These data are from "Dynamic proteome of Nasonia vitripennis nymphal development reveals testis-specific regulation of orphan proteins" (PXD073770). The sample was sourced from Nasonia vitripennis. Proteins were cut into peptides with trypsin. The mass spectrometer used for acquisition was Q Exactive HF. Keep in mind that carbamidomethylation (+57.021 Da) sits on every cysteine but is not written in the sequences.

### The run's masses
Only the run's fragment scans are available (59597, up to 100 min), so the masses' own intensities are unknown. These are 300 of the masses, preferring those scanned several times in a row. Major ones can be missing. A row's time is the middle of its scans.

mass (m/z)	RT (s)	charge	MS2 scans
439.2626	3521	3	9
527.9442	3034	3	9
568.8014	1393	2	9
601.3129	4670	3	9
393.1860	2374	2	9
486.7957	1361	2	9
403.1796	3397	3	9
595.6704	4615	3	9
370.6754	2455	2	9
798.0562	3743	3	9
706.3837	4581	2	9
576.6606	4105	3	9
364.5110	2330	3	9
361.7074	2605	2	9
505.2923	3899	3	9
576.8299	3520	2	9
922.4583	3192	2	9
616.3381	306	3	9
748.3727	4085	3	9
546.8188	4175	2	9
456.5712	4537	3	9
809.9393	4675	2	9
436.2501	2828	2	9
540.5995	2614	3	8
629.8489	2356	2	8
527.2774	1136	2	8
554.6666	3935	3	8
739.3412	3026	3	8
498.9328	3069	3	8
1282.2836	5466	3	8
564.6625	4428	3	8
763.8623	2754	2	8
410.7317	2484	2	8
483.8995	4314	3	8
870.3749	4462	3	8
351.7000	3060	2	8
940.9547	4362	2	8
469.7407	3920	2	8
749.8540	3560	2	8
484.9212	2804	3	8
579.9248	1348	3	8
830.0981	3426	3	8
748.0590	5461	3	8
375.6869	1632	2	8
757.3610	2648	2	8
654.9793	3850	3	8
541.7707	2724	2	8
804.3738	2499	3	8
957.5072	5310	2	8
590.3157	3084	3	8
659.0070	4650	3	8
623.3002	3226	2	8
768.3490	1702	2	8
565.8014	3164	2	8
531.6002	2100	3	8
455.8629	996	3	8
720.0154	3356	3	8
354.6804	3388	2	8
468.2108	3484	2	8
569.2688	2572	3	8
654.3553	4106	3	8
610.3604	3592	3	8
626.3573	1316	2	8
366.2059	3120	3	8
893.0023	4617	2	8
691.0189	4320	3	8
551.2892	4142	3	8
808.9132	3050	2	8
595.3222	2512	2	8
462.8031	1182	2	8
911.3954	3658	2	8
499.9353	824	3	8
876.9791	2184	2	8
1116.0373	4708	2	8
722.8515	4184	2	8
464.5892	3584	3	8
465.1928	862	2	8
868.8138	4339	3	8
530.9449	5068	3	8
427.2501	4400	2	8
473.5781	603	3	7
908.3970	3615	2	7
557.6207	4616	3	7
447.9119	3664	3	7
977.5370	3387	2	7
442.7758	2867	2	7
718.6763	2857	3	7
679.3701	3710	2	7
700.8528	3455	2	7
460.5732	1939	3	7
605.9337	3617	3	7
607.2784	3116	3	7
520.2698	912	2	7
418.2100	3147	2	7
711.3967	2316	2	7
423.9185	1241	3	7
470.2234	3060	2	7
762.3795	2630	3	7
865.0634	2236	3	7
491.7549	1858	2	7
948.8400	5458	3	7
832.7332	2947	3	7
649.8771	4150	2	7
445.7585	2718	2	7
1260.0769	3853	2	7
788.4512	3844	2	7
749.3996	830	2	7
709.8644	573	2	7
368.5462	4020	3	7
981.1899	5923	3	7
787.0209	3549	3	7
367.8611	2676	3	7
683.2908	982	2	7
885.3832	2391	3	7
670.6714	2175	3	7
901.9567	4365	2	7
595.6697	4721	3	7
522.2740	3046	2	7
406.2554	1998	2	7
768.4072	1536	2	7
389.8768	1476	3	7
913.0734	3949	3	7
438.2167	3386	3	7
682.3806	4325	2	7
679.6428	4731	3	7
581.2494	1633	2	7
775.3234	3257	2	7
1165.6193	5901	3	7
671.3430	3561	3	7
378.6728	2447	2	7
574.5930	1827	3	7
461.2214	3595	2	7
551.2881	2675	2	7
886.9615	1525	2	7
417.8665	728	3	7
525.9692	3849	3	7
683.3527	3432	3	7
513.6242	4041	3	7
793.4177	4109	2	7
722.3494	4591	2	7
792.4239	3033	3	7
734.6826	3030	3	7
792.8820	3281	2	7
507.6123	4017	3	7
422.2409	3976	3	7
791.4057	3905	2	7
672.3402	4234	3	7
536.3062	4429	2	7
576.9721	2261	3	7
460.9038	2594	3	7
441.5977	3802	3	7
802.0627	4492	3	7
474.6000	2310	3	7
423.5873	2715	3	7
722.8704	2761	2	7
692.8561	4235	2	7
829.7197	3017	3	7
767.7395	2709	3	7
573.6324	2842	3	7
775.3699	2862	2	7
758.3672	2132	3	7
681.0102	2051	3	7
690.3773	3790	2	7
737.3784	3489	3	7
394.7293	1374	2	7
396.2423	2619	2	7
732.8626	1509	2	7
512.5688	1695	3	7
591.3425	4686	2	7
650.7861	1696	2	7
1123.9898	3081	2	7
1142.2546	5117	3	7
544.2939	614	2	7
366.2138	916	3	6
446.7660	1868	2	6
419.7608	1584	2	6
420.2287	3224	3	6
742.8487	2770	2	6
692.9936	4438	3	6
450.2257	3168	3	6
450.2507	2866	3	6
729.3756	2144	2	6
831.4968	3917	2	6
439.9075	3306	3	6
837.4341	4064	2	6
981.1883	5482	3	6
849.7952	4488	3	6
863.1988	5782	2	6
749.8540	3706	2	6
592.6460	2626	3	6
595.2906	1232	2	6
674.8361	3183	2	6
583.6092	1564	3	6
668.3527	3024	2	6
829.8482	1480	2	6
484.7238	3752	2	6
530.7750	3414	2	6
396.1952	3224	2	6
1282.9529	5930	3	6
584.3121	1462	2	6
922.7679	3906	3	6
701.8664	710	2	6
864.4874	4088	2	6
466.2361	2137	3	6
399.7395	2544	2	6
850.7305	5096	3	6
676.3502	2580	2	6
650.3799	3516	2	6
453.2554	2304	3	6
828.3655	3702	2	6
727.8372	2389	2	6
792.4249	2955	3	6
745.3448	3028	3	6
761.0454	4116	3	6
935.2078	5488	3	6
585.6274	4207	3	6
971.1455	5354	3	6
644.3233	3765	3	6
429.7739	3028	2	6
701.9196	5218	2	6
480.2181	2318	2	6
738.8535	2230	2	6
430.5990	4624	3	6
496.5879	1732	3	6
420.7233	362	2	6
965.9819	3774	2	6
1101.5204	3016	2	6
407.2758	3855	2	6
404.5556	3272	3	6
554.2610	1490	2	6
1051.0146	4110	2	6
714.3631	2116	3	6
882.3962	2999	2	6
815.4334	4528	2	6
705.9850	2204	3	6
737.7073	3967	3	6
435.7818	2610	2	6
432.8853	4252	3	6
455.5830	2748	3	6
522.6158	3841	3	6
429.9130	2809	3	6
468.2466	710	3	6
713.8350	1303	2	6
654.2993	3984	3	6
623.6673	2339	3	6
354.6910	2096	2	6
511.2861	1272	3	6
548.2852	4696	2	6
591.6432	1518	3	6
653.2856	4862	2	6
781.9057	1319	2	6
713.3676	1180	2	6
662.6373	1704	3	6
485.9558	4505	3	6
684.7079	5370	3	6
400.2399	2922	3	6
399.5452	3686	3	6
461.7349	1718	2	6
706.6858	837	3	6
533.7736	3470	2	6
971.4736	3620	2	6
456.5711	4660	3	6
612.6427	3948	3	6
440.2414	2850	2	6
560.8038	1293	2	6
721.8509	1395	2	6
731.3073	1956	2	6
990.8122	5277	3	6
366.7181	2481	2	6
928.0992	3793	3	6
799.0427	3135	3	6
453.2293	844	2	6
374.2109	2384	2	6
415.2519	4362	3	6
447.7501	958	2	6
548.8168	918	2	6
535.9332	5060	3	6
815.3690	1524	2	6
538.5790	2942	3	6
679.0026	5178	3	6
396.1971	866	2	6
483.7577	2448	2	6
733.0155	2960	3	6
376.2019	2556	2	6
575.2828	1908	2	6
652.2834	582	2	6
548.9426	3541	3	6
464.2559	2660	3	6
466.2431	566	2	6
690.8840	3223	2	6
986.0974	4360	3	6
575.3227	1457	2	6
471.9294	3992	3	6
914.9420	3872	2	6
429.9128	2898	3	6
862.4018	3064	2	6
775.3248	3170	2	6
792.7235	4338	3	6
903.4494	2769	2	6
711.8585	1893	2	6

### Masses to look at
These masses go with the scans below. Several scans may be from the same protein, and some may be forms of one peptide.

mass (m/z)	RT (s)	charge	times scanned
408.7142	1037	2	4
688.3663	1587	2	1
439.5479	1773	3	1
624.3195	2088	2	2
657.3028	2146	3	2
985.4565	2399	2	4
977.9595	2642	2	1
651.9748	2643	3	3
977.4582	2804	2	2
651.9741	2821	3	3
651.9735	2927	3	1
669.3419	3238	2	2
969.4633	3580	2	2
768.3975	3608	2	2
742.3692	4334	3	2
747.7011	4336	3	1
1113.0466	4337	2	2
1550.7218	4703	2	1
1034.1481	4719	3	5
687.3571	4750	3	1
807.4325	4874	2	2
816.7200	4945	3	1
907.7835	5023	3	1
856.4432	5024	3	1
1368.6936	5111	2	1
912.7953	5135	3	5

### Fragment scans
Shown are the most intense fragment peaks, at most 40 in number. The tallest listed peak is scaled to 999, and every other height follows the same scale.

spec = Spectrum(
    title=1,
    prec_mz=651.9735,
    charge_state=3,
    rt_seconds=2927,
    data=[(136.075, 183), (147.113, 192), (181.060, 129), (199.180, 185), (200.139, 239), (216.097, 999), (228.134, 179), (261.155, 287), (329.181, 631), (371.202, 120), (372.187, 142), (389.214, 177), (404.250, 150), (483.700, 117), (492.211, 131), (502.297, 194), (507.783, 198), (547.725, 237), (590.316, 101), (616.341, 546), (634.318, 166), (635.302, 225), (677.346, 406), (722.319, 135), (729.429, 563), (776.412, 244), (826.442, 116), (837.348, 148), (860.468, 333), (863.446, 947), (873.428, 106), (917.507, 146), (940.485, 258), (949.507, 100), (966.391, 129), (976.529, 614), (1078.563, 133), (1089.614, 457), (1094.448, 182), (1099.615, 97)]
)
Fragment assignments: 147.113: y1, 261.155: y2, 389.214: y3, 502.297: y4, 616.341: y5, 729.429: y6, 860.468: y7, 722.319: b6, 837.348: b7, 966.391: b8, 483.700: b8^2, 1094.448: b9, 547.725: b9^2, 371.202: y3-H2O, 372.187: y3-NH3, 492.211: SM[Oxidation]KE internal
Match: MSM[Oxidation]KEVDEQMLNIQNK
ID confidence: 0.55
Not ruled out: M[Oxidation]SMKEVDEQMLNIQNK (prob. 0.45)

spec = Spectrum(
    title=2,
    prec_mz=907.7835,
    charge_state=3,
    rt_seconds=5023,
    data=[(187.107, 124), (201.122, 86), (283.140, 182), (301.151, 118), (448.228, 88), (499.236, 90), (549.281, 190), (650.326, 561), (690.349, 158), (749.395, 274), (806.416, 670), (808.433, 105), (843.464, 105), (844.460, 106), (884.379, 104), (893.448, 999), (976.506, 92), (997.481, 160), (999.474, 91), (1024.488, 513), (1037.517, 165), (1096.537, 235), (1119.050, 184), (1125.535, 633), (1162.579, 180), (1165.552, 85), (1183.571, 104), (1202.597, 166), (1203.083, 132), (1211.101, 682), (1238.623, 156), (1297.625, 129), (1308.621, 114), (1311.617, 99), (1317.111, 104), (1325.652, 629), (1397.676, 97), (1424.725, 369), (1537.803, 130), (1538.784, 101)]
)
Fragment assignments: 448.228: y3, 549.281: y4, 650.326: y5, 749.395: y6, 806.416: y7, 893.448: y8, 1024.488: y9, 1125.535: y10, 1238.623: y11, 1325.652: y12, 1424.725: y13, 1537.803: y14, 1037.517: y19^2, 1119.050: y20^2, 1162.579: y21^2, 1211.101: y22^2, 1311.617: y24^2, 187.107: b2, 301.151: b3, 1297.625: b12, 1308.621: y12-NH3, 1202.597: y22-NH3^2, 283.140: b3-H2O, 201.122: SL internal
Match: VSNPSYGDLNHLVSLTMSGVTTCLR
ID confidence: 0.99

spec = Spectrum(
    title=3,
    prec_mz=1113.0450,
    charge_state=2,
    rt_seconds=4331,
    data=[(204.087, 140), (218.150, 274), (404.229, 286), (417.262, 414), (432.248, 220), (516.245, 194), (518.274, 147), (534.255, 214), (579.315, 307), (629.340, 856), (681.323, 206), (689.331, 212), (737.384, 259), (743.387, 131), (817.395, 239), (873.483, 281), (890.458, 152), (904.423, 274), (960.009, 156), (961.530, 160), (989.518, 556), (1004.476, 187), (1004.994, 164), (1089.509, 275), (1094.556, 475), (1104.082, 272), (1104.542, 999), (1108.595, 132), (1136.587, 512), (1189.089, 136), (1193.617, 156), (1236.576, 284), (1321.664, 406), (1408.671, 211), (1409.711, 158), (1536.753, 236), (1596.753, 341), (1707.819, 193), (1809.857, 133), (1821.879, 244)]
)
Fragment assignments: 218.150: y2, 404.229: y3, 518.274: y4, 689.331: y6, 817.395: y8, 904.423: y9, 1089.509: y11, 1236.576: y12, 1596.753: y15, 417.262: b3, 629.340: b5, 743.387: b6, 890.458: b7, 989.518: b8, 1136.587: b9, 1193.617: b10, 1321.664: b11, 1536.753: b14, 1707.819: b16, 1821.879: b17, 1004.476: b18^2, 961.530: a8, 1108.595: a9, 1104.542: p-NH3^2
Match: LFRPDNFVFGQSGAGNNWAK
ID confidence: 0.50
Not ruled out: IFRPDNFVFGQSGAGNNWAK (prob. 0.50)

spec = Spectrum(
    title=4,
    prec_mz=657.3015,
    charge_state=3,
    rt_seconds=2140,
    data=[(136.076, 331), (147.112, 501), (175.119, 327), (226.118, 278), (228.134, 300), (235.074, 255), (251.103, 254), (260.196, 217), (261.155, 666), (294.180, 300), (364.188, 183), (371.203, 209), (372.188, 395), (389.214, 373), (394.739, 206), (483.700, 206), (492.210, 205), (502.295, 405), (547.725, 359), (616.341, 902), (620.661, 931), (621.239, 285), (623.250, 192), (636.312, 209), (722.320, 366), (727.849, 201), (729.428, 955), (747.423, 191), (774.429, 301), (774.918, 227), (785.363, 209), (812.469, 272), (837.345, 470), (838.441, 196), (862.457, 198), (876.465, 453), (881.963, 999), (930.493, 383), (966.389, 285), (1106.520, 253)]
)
Fragment assignments: 147.112: y1, 261.155: y2, 389.214: y3, 502.295: y4, 616.341: y5, 729.428: y6, 876.465: y7, 235.074: b2, 623.250: b5, 722.320: b6, 837.345: b7, 966.389: b8, 483.700: b8^2, 547.725: b9^2, 621.239: b10^2, 371.203: y3-H2O, 372.188: y3-NH3, 228.134: LN internal
Match: M[Oxidation]SMKEVDEQM[Oxidation]LNIQNK
ID confidence: 0.85

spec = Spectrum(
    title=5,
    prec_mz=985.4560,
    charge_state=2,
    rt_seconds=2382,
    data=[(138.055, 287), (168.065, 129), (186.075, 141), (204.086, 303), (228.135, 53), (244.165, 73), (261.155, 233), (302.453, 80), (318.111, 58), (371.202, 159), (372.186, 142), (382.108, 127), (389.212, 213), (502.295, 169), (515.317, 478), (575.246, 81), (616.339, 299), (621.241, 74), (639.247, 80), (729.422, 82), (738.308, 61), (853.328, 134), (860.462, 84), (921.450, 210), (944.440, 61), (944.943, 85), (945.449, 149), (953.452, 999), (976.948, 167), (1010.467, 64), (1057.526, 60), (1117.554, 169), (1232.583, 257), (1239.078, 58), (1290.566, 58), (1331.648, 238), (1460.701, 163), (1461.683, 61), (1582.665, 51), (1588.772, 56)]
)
Same neutral mass as scan 4, at another charge, but 4 min later. A modification may sit on another residue here, which would move the fragments between the two sites. Recurring here: scan 4's b10^2, y2, y3, y4, y5 and y6.
Fragment assignments: 261.155: y2, 389.212: y3, 502.295: y4, 616.339: y5, 729.422: y6, 860.462: y7, 1117.554: y9, 1232.583: y10, 1331.648: y11, 1460.701: y12, 1588.772: y13, 382.108: b3, 639.247: b5, 738.308: b6, 853.328: b7, 621.241: b10^2, 371.202: y3-H2O, 372.186: y3-NH3, 318.111: b3-CH4SO, 575.246: b5-CH4SO, 1290.566: b11-CH4SO, 953.452: p-CH4SO^2, 976.948: p-NH3^2, 228.135: LN internal
Match: M[Oxidation]SM[Oxidation]KEVDEQMLNIQNK
ID confidence: 0.99

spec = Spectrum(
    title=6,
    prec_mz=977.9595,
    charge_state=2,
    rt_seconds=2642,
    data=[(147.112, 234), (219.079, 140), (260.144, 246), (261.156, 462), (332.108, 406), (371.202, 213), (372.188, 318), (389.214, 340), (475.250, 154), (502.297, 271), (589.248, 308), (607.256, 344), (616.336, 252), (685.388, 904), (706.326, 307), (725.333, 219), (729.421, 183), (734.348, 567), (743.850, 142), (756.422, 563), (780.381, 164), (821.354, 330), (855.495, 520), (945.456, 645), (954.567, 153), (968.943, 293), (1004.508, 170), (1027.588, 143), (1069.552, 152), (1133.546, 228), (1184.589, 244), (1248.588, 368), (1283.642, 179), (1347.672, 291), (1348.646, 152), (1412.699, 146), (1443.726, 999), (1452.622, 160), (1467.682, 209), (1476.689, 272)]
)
Fragment assignments: 147.112: y1, 261.156: y2, 389.214: y3, 502.297: y4, 616.336: y5, 729.421: y6, 1004.508: y8, 1133.546: y9, 1248.588: y10, 1347.672: y11, 1476.689: y12, 219.079: b2, 607.256: b5, 706.326: b6, 821.354: b7, 1452.622: b12, 371.202: y3-H2O, 372.188: y3-NH3, 1184.589: y10-CH4SO, 1412.699: y12-CH4SO, 332.108: b3-H2O, 589.248: b5-H2O, 945.456: p-CH4SO^2, 968.943: p-NH3^2, 260.144: MK internal
Match: MSMKEVDEQM[Oxidation]LNIQNK at M+1
ID confidence: 0.99

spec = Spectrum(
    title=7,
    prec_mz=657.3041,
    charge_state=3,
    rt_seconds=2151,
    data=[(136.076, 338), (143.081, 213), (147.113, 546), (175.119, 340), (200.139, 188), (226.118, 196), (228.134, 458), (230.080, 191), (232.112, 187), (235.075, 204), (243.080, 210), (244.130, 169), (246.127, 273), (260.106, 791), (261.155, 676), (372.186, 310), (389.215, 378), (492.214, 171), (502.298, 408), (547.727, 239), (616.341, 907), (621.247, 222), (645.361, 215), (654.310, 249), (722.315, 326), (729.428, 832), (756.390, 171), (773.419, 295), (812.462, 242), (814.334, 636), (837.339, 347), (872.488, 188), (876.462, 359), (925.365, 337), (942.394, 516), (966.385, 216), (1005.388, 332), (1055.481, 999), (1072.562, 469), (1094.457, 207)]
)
Same neutral mass as scan 5, in a different charge state, but 4 min earlier. A modification may sit on another residue here, which would move the fragments between the two sites. Recurring here: scan 5's b10^2, y2, y3, y4, y5 and y6.
Fragment assignments: 147.113: y1, 261.155: y2, 389.215: y3, 502.298: y4, 616.341: y5, 729.428: y6, 876.462: y7, 235.075: b2, 722.315: b6, 837.339: b7, 966.385: b8, 1094.457: b9, 547.727: b9^2, 621.247: b10^2, 244.130: y2-NH3, 372.186: y3-NH3, 812.462: y7-CH4SO, 200.139: LN-CO internal, 228.134: LN internal
Match: M[Oxidation]SMKEVDEQM[Oxidation]LNIQNK
ID confidence: 0.95
Not ruled out: MSM[Oxidation]KEVDEQM[Oxidation]LNIQNK (prob. 0.05)

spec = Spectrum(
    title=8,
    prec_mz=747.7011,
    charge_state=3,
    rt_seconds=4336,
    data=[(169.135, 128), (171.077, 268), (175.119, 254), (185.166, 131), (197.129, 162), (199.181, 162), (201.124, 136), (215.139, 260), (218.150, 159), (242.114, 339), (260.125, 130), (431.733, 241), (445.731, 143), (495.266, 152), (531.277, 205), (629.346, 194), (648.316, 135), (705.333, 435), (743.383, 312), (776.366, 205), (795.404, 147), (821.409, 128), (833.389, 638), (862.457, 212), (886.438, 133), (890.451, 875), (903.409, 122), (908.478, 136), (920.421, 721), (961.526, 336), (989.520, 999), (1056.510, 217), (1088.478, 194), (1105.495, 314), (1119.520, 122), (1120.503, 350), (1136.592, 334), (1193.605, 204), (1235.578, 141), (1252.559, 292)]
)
Fragment assignments: 218.150: y2, 648.316: y5, 705.333: y6, 776.366: y7, 833.389: y8, 920.421: y9, 1105.495: y11, 1252.559: y12, 629.346: b5, 743.383: b6, 890.451: b7, 445.731: b7^2, 989.520: b8, 495.266: b8^2, 1136.592: b9, 1193.605: b10, 201.124: y2-NH3, 903.409: y9-NH3, 1088.478: y11-NH3, 862.457: a7, 961.526: a8
Match: LFRPDNFVFGQSGAGNNW[Oxidation]AK
ID confidence: 0.35
Not ruled out: IFRPDNFVFGQSGAGNNW[Oxidation]AK (prob. 0.35)

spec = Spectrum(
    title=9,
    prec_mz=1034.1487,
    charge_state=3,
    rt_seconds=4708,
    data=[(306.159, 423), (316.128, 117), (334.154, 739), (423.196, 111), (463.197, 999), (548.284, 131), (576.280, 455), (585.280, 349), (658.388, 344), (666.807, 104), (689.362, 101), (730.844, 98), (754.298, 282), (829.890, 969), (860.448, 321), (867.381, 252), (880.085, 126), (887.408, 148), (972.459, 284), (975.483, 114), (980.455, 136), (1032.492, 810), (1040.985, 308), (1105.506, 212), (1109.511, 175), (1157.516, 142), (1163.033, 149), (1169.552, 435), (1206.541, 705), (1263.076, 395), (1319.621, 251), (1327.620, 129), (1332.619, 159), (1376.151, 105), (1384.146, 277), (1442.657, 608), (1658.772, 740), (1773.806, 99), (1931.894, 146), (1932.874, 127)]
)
Fragment assignments: 658.388: y5, 860.448: y7, 975.483: y8, 1032.492: y9, 1169.552: y10, 585.280: y10^2, 1332.619: y11, 666.807: y11^2, 730.844: y13^2, 1658.772: y15, 829.890: y15^2, 1773.806: y16, 887.408: y16^2, 972.459: y18^2, 1040.985: y19^2, 1105.506: y20^2, 1163.033: y21^2, 1206.541: y22^2, 1263.076: y23^2, 1319.621: y24^2, 880.085: y24^3, 1384.146: y25^2, 334.154: b2, 463.197: b3, 576.280: b4, 689.362: b5, 1157.516: b9, 1327.620: b11, 1442.657: b12, 1931.894: b17, 306.159: a2, 548.284: a4, 316.128: WE internal, 423.196: HGID internal
Match: FWEIISDEHGIDPTGAYHGDSDLQLER
ID confidence: 0.99

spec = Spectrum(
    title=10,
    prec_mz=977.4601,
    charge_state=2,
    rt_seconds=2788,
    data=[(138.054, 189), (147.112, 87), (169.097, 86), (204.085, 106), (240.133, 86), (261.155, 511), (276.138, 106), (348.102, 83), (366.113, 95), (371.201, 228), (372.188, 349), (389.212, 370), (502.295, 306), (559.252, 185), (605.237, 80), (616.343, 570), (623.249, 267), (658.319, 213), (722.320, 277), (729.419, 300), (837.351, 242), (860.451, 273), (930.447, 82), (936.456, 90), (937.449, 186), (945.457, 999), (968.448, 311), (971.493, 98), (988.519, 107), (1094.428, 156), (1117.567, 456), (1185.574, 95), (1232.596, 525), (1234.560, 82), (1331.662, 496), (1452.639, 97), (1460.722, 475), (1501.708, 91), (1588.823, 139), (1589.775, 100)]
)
Relative to scan 4, the neutral mass is about 15.98 Da lighter. Shared peaks include scan 4's b6, b7, y1, y2, y3, y4, y5 and y6.
Fragment assignments: 147.112: y1, 261.155: y2, 389.212: y3, 502.295: y4, 616.343: y5, 729.419: y6, 860.451: y7, 988.519: y8, 1117.567: y9, 1232.596: y10, 1331.662: y11, 1460.722: y12, 1588.823: y13, 366.113: b3, 623.249: b5, 722.320: b6, 837.351: b7, 1094.428: b9, 1452.639: b12, 371.201: y3-H2O, 372.188: y3-NH3, 971.493: y8-NH3, 348.102: b3-H2O, 559.252: b5-CH4SO, 605.237: b5-H2O, 658.319: b6-CH4SO, 1501.708: b13-CH4SO, 945.457: p-CH4SO^2, 968.448: p-H2O^2, 276.138: M[Oxidation]K internal
Match: MSM[Oxidation]KEVDEQMLNIQNK
ID confidence: 0.65
Not ruled out: M[Oxidation]SMKEVDEQMLNIQNK (prob. 0.35)

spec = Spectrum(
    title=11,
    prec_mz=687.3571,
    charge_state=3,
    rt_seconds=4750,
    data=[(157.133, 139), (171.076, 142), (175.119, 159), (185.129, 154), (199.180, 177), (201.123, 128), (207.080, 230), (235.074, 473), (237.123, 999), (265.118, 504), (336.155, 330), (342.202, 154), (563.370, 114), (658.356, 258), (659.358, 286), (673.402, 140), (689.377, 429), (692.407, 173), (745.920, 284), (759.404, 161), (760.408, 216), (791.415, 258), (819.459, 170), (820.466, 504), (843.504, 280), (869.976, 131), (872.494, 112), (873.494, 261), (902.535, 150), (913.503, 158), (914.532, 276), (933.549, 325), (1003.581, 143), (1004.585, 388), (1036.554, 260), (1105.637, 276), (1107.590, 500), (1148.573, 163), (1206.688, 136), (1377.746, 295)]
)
Fragment assignments: 175.119: y1, 563.370: y4, 692.407: y5, 820.466: y6, 933.549: y7, 1004.585: y8, 1105.637: y9, 1206.688: y10, 1377.746: y12, 689.377: y12^2, 745.920: y13^2, 819.459: y14^2, 869.976: y15^2, 913.503: y16^2, 235.074: b2, 171.076: b2-CH4SO, 207.080: a2, 157.133: AI-CO internal, 185.129: AI internal, 336.155: STF internal
Match: M[Oxidation]SSTFIGNTTAIQELFKR
ID confidence: 0.99

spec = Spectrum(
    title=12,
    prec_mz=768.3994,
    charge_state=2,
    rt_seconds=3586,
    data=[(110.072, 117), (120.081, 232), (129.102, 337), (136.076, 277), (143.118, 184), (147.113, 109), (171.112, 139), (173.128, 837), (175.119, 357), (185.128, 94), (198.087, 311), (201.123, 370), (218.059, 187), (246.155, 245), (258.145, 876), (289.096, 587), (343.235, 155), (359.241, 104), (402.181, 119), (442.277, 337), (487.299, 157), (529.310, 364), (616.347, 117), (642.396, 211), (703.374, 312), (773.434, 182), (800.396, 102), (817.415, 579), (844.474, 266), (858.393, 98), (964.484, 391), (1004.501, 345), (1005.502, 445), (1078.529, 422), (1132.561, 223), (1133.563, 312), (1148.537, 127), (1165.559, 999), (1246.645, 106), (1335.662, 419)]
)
Fragment assignments: 175.119: y1, 246.155: y2, 359.241: y3, 487.299: y4, 616.347: y5, 703.374: y6, 817.415: y7, 964.484: y8, 1078.529: y9, 1165.559: y10, 1335.662: y12, 201.123: b2, 258.145: b3, 800.396: y7-NH3, 1148.537: y10-NH3, 173.128: a2, 143.118: IG-CO internal, 171.112: IG internal, 185.128: IA internal, 120.081: Imm-F
Match: SIGLSNFNSEQIAR
ID confidence: 0.90
Further peaks fit a co-eluting peptide: GCALQCAMLSPAVR (2+), giving 218.059: b2, 289.096: b3, 402.181: b4, 442.277: y4, 529.310: y5, 642.396: y6, 773.434: y7, 844.474: y8, 1004.501: y9, 1132.561: y10

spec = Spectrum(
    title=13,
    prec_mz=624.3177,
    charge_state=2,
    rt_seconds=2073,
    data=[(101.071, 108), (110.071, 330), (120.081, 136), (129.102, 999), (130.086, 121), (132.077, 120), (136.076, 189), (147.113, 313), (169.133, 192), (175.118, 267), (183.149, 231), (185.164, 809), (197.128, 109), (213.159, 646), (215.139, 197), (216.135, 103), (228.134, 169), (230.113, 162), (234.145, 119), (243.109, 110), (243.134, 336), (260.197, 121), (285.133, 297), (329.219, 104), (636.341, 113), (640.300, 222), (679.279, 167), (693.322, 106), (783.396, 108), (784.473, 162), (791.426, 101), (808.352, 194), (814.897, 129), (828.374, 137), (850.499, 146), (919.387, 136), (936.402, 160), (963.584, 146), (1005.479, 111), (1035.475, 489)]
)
Fragment assignments: 234.145: y2, 693.322: y6, 808.352: y7, 936.402: y8, 1035.475: y9, 213.159: b2, 216.135: y2-H2O, 329.219: y3-H2O, 919.387: y8-NH3, 185.164: a2, 101.071: Imm-Q
Match: IVVQDCGEIKS
ID confidence: 0.99

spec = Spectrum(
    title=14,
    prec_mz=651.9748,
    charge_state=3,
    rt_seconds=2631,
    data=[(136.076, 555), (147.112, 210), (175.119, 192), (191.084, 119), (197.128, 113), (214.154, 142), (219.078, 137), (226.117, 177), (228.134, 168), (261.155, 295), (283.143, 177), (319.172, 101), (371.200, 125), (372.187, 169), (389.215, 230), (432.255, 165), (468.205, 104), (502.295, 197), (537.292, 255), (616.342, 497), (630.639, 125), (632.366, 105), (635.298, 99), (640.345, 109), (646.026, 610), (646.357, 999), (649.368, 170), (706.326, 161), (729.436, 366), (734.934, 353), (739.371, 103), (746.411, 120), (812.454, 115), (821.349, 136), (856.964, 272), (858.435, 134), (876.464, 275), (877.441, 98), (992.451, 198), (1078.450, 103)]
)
Relative to scan 4, the neutral mass is about 15.98 Da lighter. The peaks in common include scan 4's y1, y2, y3, y4, y5, y6 and y7. Moved by the same mass: that scan's b6 to 706.326, b7 to 821.349.
Fragment assignments: 147.112: y1, 261.155: y2, 389.215: y3, 502.295: y4, 616.342: y5, 729.436: y6, 876.464: y7, 219.078: b2, 706.326: b6, 821.349: b7, 1078.450: b9, 371.200: y3-H2O, 372.187: y3-NH3, 191.084: a2, 630.639: p-CH4SO^3
Match: MSMKEVDEQM[Oxidation]LNIQNK
ID confidence: 0.99

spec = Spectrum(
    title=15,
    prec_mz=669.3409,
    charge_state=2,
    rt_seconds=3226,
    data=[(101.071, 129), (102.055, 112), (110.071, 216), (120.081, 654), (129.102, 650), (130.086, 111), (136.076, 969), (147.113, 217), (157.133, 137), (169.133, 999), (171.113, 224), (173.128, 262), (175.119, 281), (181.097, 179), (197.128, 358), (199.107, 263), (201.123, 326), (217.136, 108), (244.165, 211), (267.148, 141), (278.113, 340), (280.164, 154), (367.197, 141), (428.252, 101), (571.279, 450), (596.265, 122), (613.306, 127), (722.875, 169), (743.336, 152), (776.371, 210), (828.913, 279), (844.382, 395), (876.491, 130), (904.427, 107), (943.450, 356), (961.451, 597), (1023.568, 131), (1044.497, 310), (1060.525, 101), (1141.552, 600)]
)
Fragment assignments: 147.113: y1, 367.197: y3, 596.265: y5, 743.336: y6, 844.382: y7, 943.450: y8, 1044.497: y9, 1141.552: y10, 571.279: y10^2, 197.128: b2, 129.102: y1-H2O, 130.086: y1-NH3, 169.133: a2, 171.113: PT-CO internal, 173.128: TV-CO internal, 181.097: PT-H2O internal, 199.107: PT internal, 201.123: TV internal, 120.081: Imm-F, 136.076: Imm-Y
Match: PVPTVTFNDGYK
ID confidence: 0.99
Further peaks fit a co-eluting peptide: GGYVGQYYFQR (2+), giving 175.119: y1, 278.113: b3, 613.306: y4, 776.371: y5, 904.427: y6, 961.451: y7, 1060.525: y8

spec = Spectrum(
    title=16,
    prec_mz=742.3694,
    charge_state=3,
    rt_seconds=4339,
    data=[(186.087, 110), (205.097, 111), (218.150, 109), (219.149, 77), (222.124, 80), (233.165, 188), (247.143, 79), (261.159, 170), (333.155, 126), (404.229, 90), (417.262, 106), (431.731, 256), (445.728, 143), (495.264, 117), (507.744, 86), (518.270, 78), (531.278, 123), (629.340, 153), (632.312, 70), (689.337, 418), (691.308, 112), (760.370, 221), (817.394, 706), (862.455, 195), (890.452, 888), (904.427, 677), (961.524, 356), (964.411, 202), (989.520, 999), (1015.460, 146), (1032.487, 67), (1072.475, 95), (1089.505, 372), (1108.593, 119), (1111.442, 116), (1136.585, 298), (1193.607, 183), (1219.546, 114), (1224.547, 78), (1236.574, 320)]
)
Fragment assignments: 218.150: y2, 404.229: y3, 518.270: y4, 632.312: y5, 689.337: y6, 760.370: y7, 817.394: y8, 904.427: y9, 1032.487: y10, 1089.505: y11, 1236.574: y12, 261.159: b2, 417.262: b3, 629.340: b5, 890.452: b7, 445.728: b7^2, 989.520: b8, 495.264: b8^2, 1136.585: b9, 1193.607: b10, 1015.460: y10-NH3, 507.744: y10-H2O^2, 1072.475: y11-NH3, 1219.546: y12-NH3, 233.165: a2, 862.455: a7, 961.524: a8, 1108.593: a9, 186.087: GQ internal, 205.097: FG internal, 219.149: FV-CO internal, 247.143: FV internal, 333.155: FGQ internal
Match: LFRPDNFVFGQSGAGNNWAK
ID confidence: 0.50
Not ruled out: IFRPDNFVFGQSGAGNNWAK (prob. 0.50)

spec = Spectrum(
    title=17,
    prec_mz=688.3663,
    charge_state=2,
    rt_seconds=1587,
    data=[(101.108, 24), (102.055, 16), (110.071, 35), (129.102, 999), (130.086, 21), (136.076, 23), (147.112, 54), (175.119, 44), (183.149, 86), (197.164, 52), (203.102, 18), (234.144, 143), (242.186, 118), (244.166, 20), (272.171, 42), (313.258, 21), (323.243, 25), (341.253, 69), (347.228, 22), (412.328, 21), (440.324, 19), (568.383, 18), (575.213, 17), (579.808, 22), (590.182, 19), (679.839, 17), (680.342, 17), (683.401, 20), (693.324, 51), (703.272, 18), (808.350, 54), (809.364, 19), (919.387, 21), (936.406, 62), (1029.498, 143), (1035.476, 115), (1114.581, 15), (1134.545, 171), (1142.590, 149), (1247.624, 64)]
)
Relative to scan 13, the neutral mass is about 128.10 Da heavier. Shared peaks include that scan's y2, y6, y7, y8 and y9. Shifted by that mass: scan 13's b2 to 341.253 (b3 here).
Fragment assignments: 234.144: y2, 347.228: y3, 693.324: y6, 808.350: y7, 936.406: y8, 1035.476: y9, 1134.545: y10, 1247.624: y11, 242.186: b2, 341.253: b3, 440.324: b4, 568.383: b5, 683.401: b6, 1029.498: b9, 1142.590: b10, 919.387: y8-NH3, 323.243: b3-H2O, 101.108: a1, 313.258: a3, 412.328: a4, 102.055: Imm-E
Match: KIVVQDCGEIKS
ID confidence: 0.99

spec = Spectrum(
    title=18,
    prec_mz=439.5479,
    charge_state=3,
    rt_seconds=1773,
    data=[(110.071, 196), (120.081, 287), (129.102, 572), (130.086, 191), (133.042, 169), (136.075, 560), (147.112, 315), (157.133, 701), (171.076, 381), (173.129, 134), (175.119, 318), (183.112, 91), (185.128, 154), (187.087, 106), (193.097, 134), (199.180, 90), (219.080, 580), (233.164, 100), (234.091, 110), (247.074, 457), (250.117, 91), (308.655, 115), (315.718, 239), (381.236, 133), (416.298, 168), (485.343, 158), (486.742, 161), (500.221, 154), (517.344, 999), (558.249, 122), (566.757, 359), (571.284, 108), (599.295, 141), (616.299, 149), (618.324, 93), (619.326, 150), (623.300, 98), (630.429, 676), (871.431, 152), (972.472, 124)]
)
Fragment assignments: 147.112: y1, 571.284: y5, 871.431: y8, 972.472: y9, 486.742: y9^2, 566.757: y10^2, 623.300: y11^2, 185.128: b2, 129.102: y1-H2O, 130.086: y1-NH3, 558.249: y10-NH3^2, 157.133: a2, 120.081: Imm-F, 133.042: Imm-C(cam), 136.075: Imm-Y
Match: ALCTGDKGFGYK
ID confidence: 0.99

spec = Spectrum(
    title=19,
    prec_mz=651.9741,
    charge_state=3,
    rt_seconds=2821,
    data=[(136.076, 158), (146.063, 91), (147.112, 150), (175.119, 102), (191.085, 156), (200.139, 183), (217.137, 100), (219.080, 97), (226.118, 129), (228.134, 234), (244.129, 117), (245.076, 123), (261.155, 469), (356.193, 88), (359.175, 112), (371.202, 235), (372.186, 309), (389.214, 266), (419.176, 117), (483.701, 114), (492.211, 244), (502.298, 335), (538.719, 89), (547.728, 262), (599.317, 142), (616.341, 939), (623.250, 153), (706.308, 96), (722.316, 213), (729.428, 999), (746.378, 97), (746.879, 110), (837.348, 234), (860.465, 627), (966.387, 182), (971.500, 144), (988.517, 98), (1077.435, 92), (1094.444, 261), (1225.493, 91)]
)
The same precursor as scan 14, but 3 min later. A modification may sit on another residue here, which would move the fragments between the two sites. Recurring here: that scan's b2, y1, y2, y3, y4, y5 and y6.
Fragment assignments: 147.112: y1, 261.155: y2, 389.214: y3, 502.298: y4, 616.341: y5, 729.428: y6, 860.465: y7, 988.517: y8, 219.080: b2, 623.250: b5, 722.316: b6, 837.348: b7, 419.176: b7^2, 966.387: b8, 483.701: b8^2, 1094.444: b9, 547.728: b9^2, 1225.493: b10, 244.129: y2-NH3, 371.202: y3-H2O, 372.186: y3-NH3, 599.317: y5-NH3, 971.500: y8-NH3, 1077.435: b9-NH3, 538.719: b9-H2O^2, 191.085: a2, 200.139: LN-CO internal, 228.134: LN internal, 245.076: DE internal, 356.193: NIQ internal, 359.175: MLN internal, 492.211: SM[Oxidation]KE internal
Match: MSM[Oxidation]KEVDEQMLNIQNK
ID confidence: 0.75
Not ruled out: M[Oxidation]SMKEVDEQMLNIQNK (prob. 0.25)

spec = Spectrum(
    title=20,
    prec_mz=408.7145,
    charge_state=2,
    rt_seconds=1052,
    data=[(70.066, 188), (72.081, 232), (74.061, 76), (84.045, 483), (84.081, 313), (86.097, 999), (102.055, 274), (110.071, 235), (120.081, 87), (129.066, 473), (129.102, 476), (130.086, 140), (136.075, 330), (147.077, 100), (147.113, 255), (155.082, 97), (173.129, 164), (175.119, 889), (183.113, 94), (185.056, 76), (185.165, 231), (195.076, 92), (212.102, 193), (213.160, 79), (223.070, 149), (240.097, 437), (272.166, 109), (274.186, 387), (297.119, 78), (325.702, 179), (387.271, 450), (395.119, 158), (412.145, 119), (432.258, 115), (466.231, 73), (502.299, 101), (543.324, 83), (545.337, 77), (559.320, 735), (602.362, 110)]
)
Fragment assignments: 175.119: y1, 274.186: y2, 387.271: y3, 502.299: y4, 559.320: y5, 240.097: b2-H2O, 297.119: b3-H2O, 412.145: b4-H2O, 102.055: a1, 185.165: LV-CO internal, 213.160: LV internal, 72.081: Imm-V, 84.045: Imm-E-H2O, 86.097: Imm-L/I
Match: EQGDLVR
ID confidence: 0.90

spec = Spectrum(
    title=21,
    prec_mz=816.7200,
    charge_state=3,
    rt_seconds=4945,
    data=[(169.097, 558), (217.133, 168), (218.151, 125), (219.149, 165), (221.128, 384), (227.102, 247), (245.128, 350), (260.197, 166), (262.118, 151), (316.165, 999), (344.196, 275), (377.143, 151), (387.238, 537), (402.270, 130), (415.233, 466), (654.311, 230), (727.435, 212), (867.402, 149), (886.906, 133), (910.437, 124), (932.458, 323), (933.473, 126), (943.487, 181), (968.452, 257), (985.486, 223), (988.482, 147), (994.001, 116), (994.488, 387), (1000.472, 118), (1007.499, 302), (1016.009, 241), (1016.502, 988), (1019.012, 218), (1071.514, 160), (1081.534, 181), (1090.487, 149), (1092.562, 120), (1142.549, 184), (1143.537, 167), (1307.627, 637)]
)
Fragment assignments: 218.151: y2, 867.402: y7, 968.452: y8, 1081.534: y9, 1307.627: y11, 654.311: y11^2
Match: SM[Oxidation]QQYSTLSVPELTQQMFDAK
ID confidence: 0.90

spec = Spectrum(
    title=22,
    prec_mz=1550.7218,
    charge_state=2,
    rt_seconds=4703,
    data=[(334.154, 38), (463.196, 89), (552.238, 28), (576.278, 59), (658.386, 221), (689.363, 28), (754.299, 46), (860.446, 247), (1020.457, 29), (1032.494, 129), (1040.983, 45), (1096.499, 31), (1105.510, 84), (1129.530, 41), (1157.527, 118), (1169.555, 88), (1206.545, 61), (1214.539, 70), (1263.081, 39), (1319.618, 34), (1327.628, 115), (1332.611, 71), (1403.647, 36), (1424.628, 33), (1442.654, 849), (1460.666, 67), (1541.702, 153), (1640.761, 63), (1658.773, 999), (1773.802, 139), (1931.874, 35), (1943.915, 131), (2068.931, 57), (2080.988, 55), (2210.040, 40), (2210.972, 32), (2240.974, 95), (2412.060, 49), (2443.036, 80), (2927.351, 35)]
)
The same neutral mass as scan 9, at another charge and at about the same time. Shared peaks include scan 9's y11, y15, y16, y19^2, y20^2, y22^2, y23^2 and y24^2.
Fragment assignments: 658.386: y5, 860.446: y7, 1032.494: y9, 1169.555: y10, 1332.611: y11, 1403.647: y12, 1460.666: y13, 1658.773: y15, 1773.802: y16, 1943.915: y18, 2080.988: y19, 1040.983: y19^2, 1105.510: y20^2, 2412.060: y22, 1206.545: y22^2, 1263.081: y23^2, 1319.618: y24^2, 334.154: b2, 463.196: b3, 576.278: b4, 689.363: b5, 1020.457: b8, 1157.527: b9, 1214.539: b10, 1327.628: b11, 1442.654: b12, 1640.761: b14, 1931.874: b17, 2068.931: b18, 2240.974: b20, 2443.036: b22, 1096.499: y20-H2O^2, 1424.628: b12-H2O, 1129.530: a9, 1541.702: p-H2O^2
Match: FWEIISDEHGIDPTGAYHGDSDLQLER
ID confidence: 0.99

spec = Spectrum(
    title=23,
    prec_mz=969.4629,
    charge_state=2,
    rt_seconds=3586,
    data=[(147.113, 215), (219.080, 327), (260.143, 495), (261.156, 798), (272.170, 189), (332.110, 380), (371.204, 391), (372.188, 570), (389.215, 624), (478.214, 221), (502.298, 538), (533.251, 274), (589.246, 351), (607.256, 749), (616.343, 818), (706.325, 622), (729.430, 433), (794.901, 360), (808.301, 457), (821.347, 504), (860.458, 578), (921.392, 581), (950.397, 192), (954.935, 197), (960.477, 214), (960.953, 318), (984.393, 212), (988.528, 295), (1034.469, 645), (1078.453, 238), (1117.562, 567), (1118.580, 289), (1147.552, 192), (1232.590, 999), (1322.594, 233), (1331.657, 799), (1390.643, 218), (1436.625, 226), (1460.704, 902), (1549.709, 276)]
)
Against scan 14, the neutral mass is about 15.99 Da lighter. Recurring here: scan 14's b7, b9, y1, y2, y3, y4, y5 and y6. Shifted by that mass: scan 14's y7 to 860.458.
Fragment assignments: 147.113: y1, 261.156: y2, 389.215: y3, 502.298: y4, 616.343: y5, 729.430: y6, 860.458: y7, 988.528: y8, 1117.562: y9, 1232.590: y10, 1331.657: y11, 1460.704: y12, 794.901: y13^2, 219.080: b2, 478.214: b4, 607.256: b5, 706.325: b6, 821.347: b7, 950.397: b8, 1078.453: b9, 1322.594: b11, 1436.625: b12, 1549.709: b13, 371.204: y3-H2O, 372.188: y3-NH3, 332.110: b3-H2O, 589.246: b5-H2O, 960.953: p-NH3^2, 260.143: MK internal
Match: MSMKEVDEQMLNIQNK
ID confidence: 0.99

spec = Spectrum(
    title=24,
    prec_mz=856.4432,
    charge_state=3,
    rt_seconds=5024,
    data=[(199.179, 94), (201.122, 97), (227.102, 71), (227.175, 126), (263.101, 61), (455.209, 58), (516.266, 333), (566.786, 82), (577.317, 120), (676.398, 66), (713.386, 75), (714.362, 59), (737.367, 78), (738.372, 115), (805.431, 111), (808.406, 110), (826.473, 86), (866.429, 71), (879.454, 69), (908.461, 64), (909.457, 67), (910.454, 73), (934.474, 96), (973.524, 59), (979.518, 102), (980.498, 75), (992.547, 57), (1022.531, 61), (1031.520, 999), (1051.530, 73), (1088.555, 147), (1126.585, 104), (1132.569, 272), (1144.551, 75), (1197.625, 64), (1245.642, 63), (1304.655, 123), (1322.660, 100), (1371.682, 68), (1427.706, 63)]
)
Fragment assignments: 577.317: y5, 676.398: y6, 805.431: y7, 934.474: y8, 1031.520: y9, 516.266: y9^2, 1132.569: y10, 566.786: y10^2, 1245.642: y11, 713.386: b6, 826.473: b7, 973.524: b8, 1088.555: b9, 1322.660: b11, 1304.655: b11-H2O, 808.406: b14-H2O^2, 201.122: SL internal, 227.102: PE internal, 263.101: FD internal, 455.209: PEEV internal
Match: IKENLDIFDFSLTPEEVSTIEK
ID confidence: 0.99

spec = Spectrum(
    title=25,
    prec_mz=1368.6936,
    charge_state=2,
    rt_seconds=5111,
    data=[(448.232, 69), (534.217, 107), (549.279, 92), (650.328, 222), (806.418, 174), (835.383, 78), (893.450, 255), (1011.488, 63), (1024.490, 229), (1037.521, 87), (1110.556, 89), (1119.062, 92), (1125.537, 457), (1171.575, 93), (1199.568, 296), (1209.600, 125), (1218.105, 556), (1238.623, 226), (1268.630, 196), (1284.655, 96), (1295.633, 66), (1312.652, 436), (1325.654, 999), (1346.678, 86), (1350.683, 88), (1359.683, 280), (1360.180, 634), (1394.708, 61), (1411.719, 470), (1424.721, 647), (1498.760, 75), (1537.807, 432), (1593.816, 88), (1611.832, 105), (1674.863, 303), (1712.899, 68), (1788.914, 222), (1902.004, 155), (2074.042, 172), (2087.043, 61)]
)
Fragment assignments: 448.232: y3, 549.279: y4, 650.328: y5, 806.418: y7, 893.450: y8, 1024.490: y9, 1125.537: y10, 1238.623: y11, 1325.654: y12, 1424.721: y13, 1537.807: y14, 1674.863: y15, 1788.914: y16, 1902.004: y17, 2074.042: y19, 1037.521: y19^2, 1119.062: y20^2, 1218.105: y22^2, 1268.630: y23^2, 835.383: b8, 1199.568: b11, 1312.652: b12, 1411.719: b13, 1498.760: b14, 1611.832: b15, 2087.043: b20, 1209.600: y22-NH3^2, 1295.633: b12-NH3, 1593.816: b15-H2O, 1171.575: a11, 1284.655: a12, 1359.683: p-H2O^2, 1360.180: p-NH3^2, 534.217: PTYGD internal
Match: LSTPTYGDLNHLVSLTMSGVTTCLR
ID confidence: 0.99

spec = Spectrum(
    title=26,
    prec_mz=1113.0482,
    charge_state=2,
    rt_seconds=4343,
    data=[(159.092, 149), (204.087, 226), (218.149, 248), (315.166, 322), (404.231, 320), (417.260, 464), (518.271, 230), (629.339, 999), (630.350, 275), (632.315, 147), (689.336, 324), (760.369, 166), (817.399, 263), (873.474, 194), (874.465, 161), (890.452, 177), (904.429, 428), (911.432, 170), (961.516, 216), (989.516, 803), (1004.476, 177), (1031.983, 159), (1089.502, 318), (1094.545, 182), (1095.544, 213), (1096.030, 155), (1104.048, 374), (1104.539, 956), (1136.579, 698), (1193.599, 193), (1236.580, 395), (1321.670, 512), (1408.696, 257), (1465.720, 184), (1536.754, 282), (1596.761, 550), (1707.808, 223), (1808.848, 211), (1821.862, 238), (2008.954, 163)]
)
Fragment assignments: 218.149: y2, 404.231: y3, 518.271: y4, 632.315: y5, 689.336: y6, 760.369: y7, 817.399: y8, 904.429: y9, 1089.502: y11, 1236.580: y12, 1596.761: y15, 1808.848: y17, 417.260: b3, 629.339: b5, 890.452: b7, 989.516: b8, 1136.579: b9, 1193.599: b10, 1321.670: b11, 1408.696: b12, 1465.720: b13, 1536.754: b14, 1707.808: b16, 1821.862: b17, 911.432: b17^2, 1004.476: b18^2, 1104.048: p-H2O^2, 1104.539: p-NH3^2, 159.092: Imm-W
Match: LFRPDNFVFGQSGAGNNWAK
ID confidence: 0.50
Not ruled out: IFRPDNFVFGQSGAGNNWAK (prob. 0.50)

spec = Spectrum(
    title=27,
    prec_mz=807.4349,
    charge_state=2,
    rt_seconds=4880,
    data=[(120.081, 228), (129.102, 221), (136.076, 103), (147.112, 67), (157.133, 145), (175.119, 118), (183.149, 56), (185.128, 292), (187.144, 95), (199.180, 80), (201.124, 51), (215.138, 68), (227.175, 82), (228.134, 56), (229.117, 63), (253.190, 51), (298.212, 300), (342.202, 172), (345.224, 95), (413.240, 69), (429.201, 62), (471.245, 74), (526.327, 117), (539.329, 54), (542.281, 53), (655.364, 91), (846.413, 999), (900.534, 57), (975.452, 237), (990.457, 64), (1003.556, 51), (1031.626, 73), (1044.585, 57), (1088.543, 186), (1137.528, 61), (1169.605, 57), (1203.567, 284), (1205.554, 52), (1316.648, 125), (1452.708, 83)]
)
Fragment assignments: 175.119: y1, 345.224: y3, 846.413: y8, 975.452: y9, 1088.543: y10, 1203.567: y11, 1316.648: y12, 185.128: b2, 298.212: b3, 526.327: b5, 157.133: a2, 199.180: IL-CO internal, 201.124: LD-CO internal, 227.175: IL internal, 229.117: LD internal, 342.202: LLD internal, 471.245: LDLE internal
Match: AILLDLEPGTMDAVR
ID confidence: 0.99

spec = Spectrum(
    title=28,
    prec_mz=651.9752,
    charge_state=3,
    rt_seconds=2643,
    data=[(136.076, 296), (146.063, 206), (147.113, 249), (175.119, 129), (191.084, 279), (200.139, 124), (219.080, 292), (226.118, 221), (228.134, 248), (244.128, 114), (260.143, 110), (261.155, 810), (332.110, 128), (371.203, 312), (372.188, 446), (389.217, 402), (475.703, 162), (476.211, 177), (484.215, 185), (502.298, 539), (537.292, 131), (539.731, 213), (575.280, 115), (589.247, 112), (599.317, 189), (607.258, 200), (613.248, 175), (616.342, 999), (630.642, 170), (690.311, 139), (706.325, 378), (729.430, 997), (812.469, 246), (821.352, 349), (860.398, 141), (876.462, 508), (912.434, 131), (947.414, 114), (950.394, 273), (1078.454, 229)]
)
Same precursor as scan 14 and at about the same time. Recurring here: that scan's b9, y1, y2, y3, y4, y5, y6 and y7.
Fragment assignments: 147.113: y1, 261.155: y2, 389.217: y3, 502.298: y4, 616.342: y5, 729.430: y6, 876.462: y7, 219.080: b2, 607.258: b5, 706.325: b6, 821.352: b7, 950.394: b8, 475.703: b8^2, 1078.454: b9, 539.731: b9^2, 613.248: b10^2, 244.128: y2-NH3, 371.203: y3-H2O, 372.188: y3-NH3, 599.317: y5-NH3, 332.110: b3-H2O, 589.247: b5-H2O, 191.084: a2, 630.642: p-CH4SO^3, 200.139: LN-CO internal, 228.134: LN internal, 260.143: MK internal
Match: MSMKEVDEQM[Oxidation]LNIQNK
ID confidence: 0.99

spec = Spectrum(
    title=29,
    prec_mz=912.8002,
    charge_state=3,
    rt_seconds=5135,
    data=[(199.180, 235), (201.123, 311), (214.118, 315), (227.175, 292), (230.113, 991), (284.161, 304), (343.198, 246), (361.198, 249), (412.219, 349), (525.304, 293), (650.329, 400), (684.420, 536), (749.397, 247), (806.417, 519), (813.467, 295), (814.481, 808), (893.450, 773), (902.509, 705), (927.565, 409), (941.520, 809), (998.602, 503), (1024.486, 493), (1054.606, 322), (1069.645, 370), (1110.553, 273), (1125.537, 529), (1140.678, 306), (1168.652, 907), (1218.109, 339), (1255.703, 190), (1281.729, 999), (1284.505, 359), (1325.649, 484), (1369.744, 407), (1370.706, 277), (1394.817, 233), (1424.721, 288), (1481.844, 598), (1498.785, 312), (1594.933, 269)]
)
The same neutral mass as scan 25, in a different charge state and at about the same time. The peaks in common include scan 25's y5, y7, y8, y9, y10, y12, y13 and y22^2.
Fragment assignments: 650.329: y5, 749.397: y6, 806.417: y7, 893.450: y8, 1024.486: y9, 1125.537: y10, 1325.649: y12, 1424.721: y13, 1218.109: y22^2, 201.123: b2, 284.161: b3-H2O
Match: LSTPTYGDLNHLVSLTMSGVTTCLR
ID confidence: 0.90

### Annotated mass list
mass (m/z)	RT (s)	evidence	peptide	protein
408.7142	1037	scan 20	EQGDLVR	Glycine--tRNA ligase (A0A7M7GBT4)
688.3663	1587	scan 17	KIVVQDCGEIKS	Peptidyl-prolyl cis-trans isomerase (A0A7M7G6B9)
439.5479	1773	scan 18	ALCTGDKGFGYK	Peptidyl-prolyl cis-trans isomerase (A0A7M7G6B9)
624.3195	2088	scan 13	IVVQDCGEIKS	Peptidyl-prolyl cis-trans isomerase (A0A7M7G6B9)
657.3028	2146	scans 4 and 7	M[Oxidation]SMKEVDEQM[Oxidation]LNIQNK (site uncertain)	Tubulin beta chain (A0A7M7QCZ5)
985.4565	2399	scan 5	M[Oxidation]SM[Oxidation]KEVDEQMLNIQNK	Tubulin beta chain (A0A7M7QCZ5)
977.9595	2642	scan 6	MSMKEVDEQM[Oxidation]LNIQNK at M+1	Tubulin beta chain (A0A7M7QCZ5)
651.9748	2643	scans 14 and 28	MSMKEVDEQM[Oxidation]LNIQNK	Tubulin beta chain (A0A7M7QCZ5)
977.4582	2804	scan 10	MSM[Oxidation]KEVDEQMLNIQNK (site uncertain)	Tubulin beta chain (A0A7M7QCZ5)
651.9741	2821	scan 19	MSM[Oxidation]KEVDEQMLNIQNK (site uncertain)	Tubulin beta chain (A0A7M7QCZ5)
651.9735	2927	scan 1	MSM[Oxidation]KEVDEQMLNIQNK (site uncertain)	Tubulin beta chain (A0A7M7QCZ5)
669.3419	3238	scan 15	PVPTVTFNDGYK	NADP-dependent oxidoreductase domain-containing protein (A0A7M7QR65)
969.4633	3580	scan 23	MSMKEVDEQMLNIQNK	Tubulin beta chain (A0A7M7QCZ5)
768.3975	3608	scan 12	SIGLSNFNSEQIAR	NADP-dependent oxidoreductase domain-containing protein (A0A7M7QR65)
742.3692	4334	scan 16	LFRPDNFVFGQSGAGNNWAK (I or L uncertain)	Tubulin beta chain (A0A7M7QCZ5)
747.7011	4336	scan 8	LFRPDNFVFGQSGAGNNW[Oxidation]AK (only a guess)	Tubulin beta chain (A0A7M7QCZ5), if the peptide is right
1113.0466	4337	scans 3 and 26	LFRPDNFVFGQSGAGNNWAK (I or L uncertain)	Tubulin beta chain (A0A7M7QCZ5)
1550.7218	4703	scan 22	FWEIISDEHGIDPTGAYHGDSDLQLER	Tubulin beta chain (A0A7M7QCZ5)
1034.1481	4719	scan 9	FWEIISDEHGIDPTGAYHGDSDLQLER	Tubulin beta chain (A0A7M7QCZ5)
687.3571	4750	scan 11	M[Oxidation]SSTFIGNTTAIQELFKR	a variant or close relative of Tubulin beta chain (A0A7M7QCZ5)
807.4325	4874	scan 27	AILLDLEPGTMDAVR	a variant or close relative of Tubulin beta chain (A0A7M7QCZ5)
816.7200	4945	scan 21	SM[Oxidation]QQYSTLSVPELTQQMFDAK	a variant or close relative of Tubulin beta chain (A0A7M7QCZ5)
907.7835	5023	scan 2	VSNPSYGDLNHLVSLTMSGVTTCLR	a variant or close relative of Tubulin beta chain (A0A7M7QCZ5)
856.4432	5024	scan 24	IKENLDIFDFSLTPEEVSTIEK	NADP-dependent oxidoreductase domain-containing protein (A0A7M7QR65)
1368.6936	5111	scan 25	LSTPTYGDLNHLVSLTMSGVTTCLR	Tubulin beta chain (A0A7M7QCZ5)
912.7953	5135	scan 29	LSTPTYGDLNHLVSLTMSGVTTCLR	Tubulin beta chain (A0A7M7QCZ5)

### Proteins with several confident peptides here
- Scans 1, 2, 3, 4, 5, 6, 7, 9, 10, 11, 14, 16, 19, 21, 22, 23, 25, 26, 27, 28 and 29: 8 peptides of Tubulin beta chain (A0A7M7QCZ5) or of its close relatives. Scan 8 may belong here too.
- Scans 12, 15 and 24: 3 peptides of NADP-dependent oxidoreductase domain-containing protein (A0A7M7QR65). These scans cover residues 2-13, 157-170 and 266-287 of its 312 residues.
- Scans 13, 17 and 18: 3 peptides of Peptidyl-prolyl cis-trans isomerase (100121594, A0A7M7G6B9). These scans cover residues 90-101 and 207-218 of its 218 residues.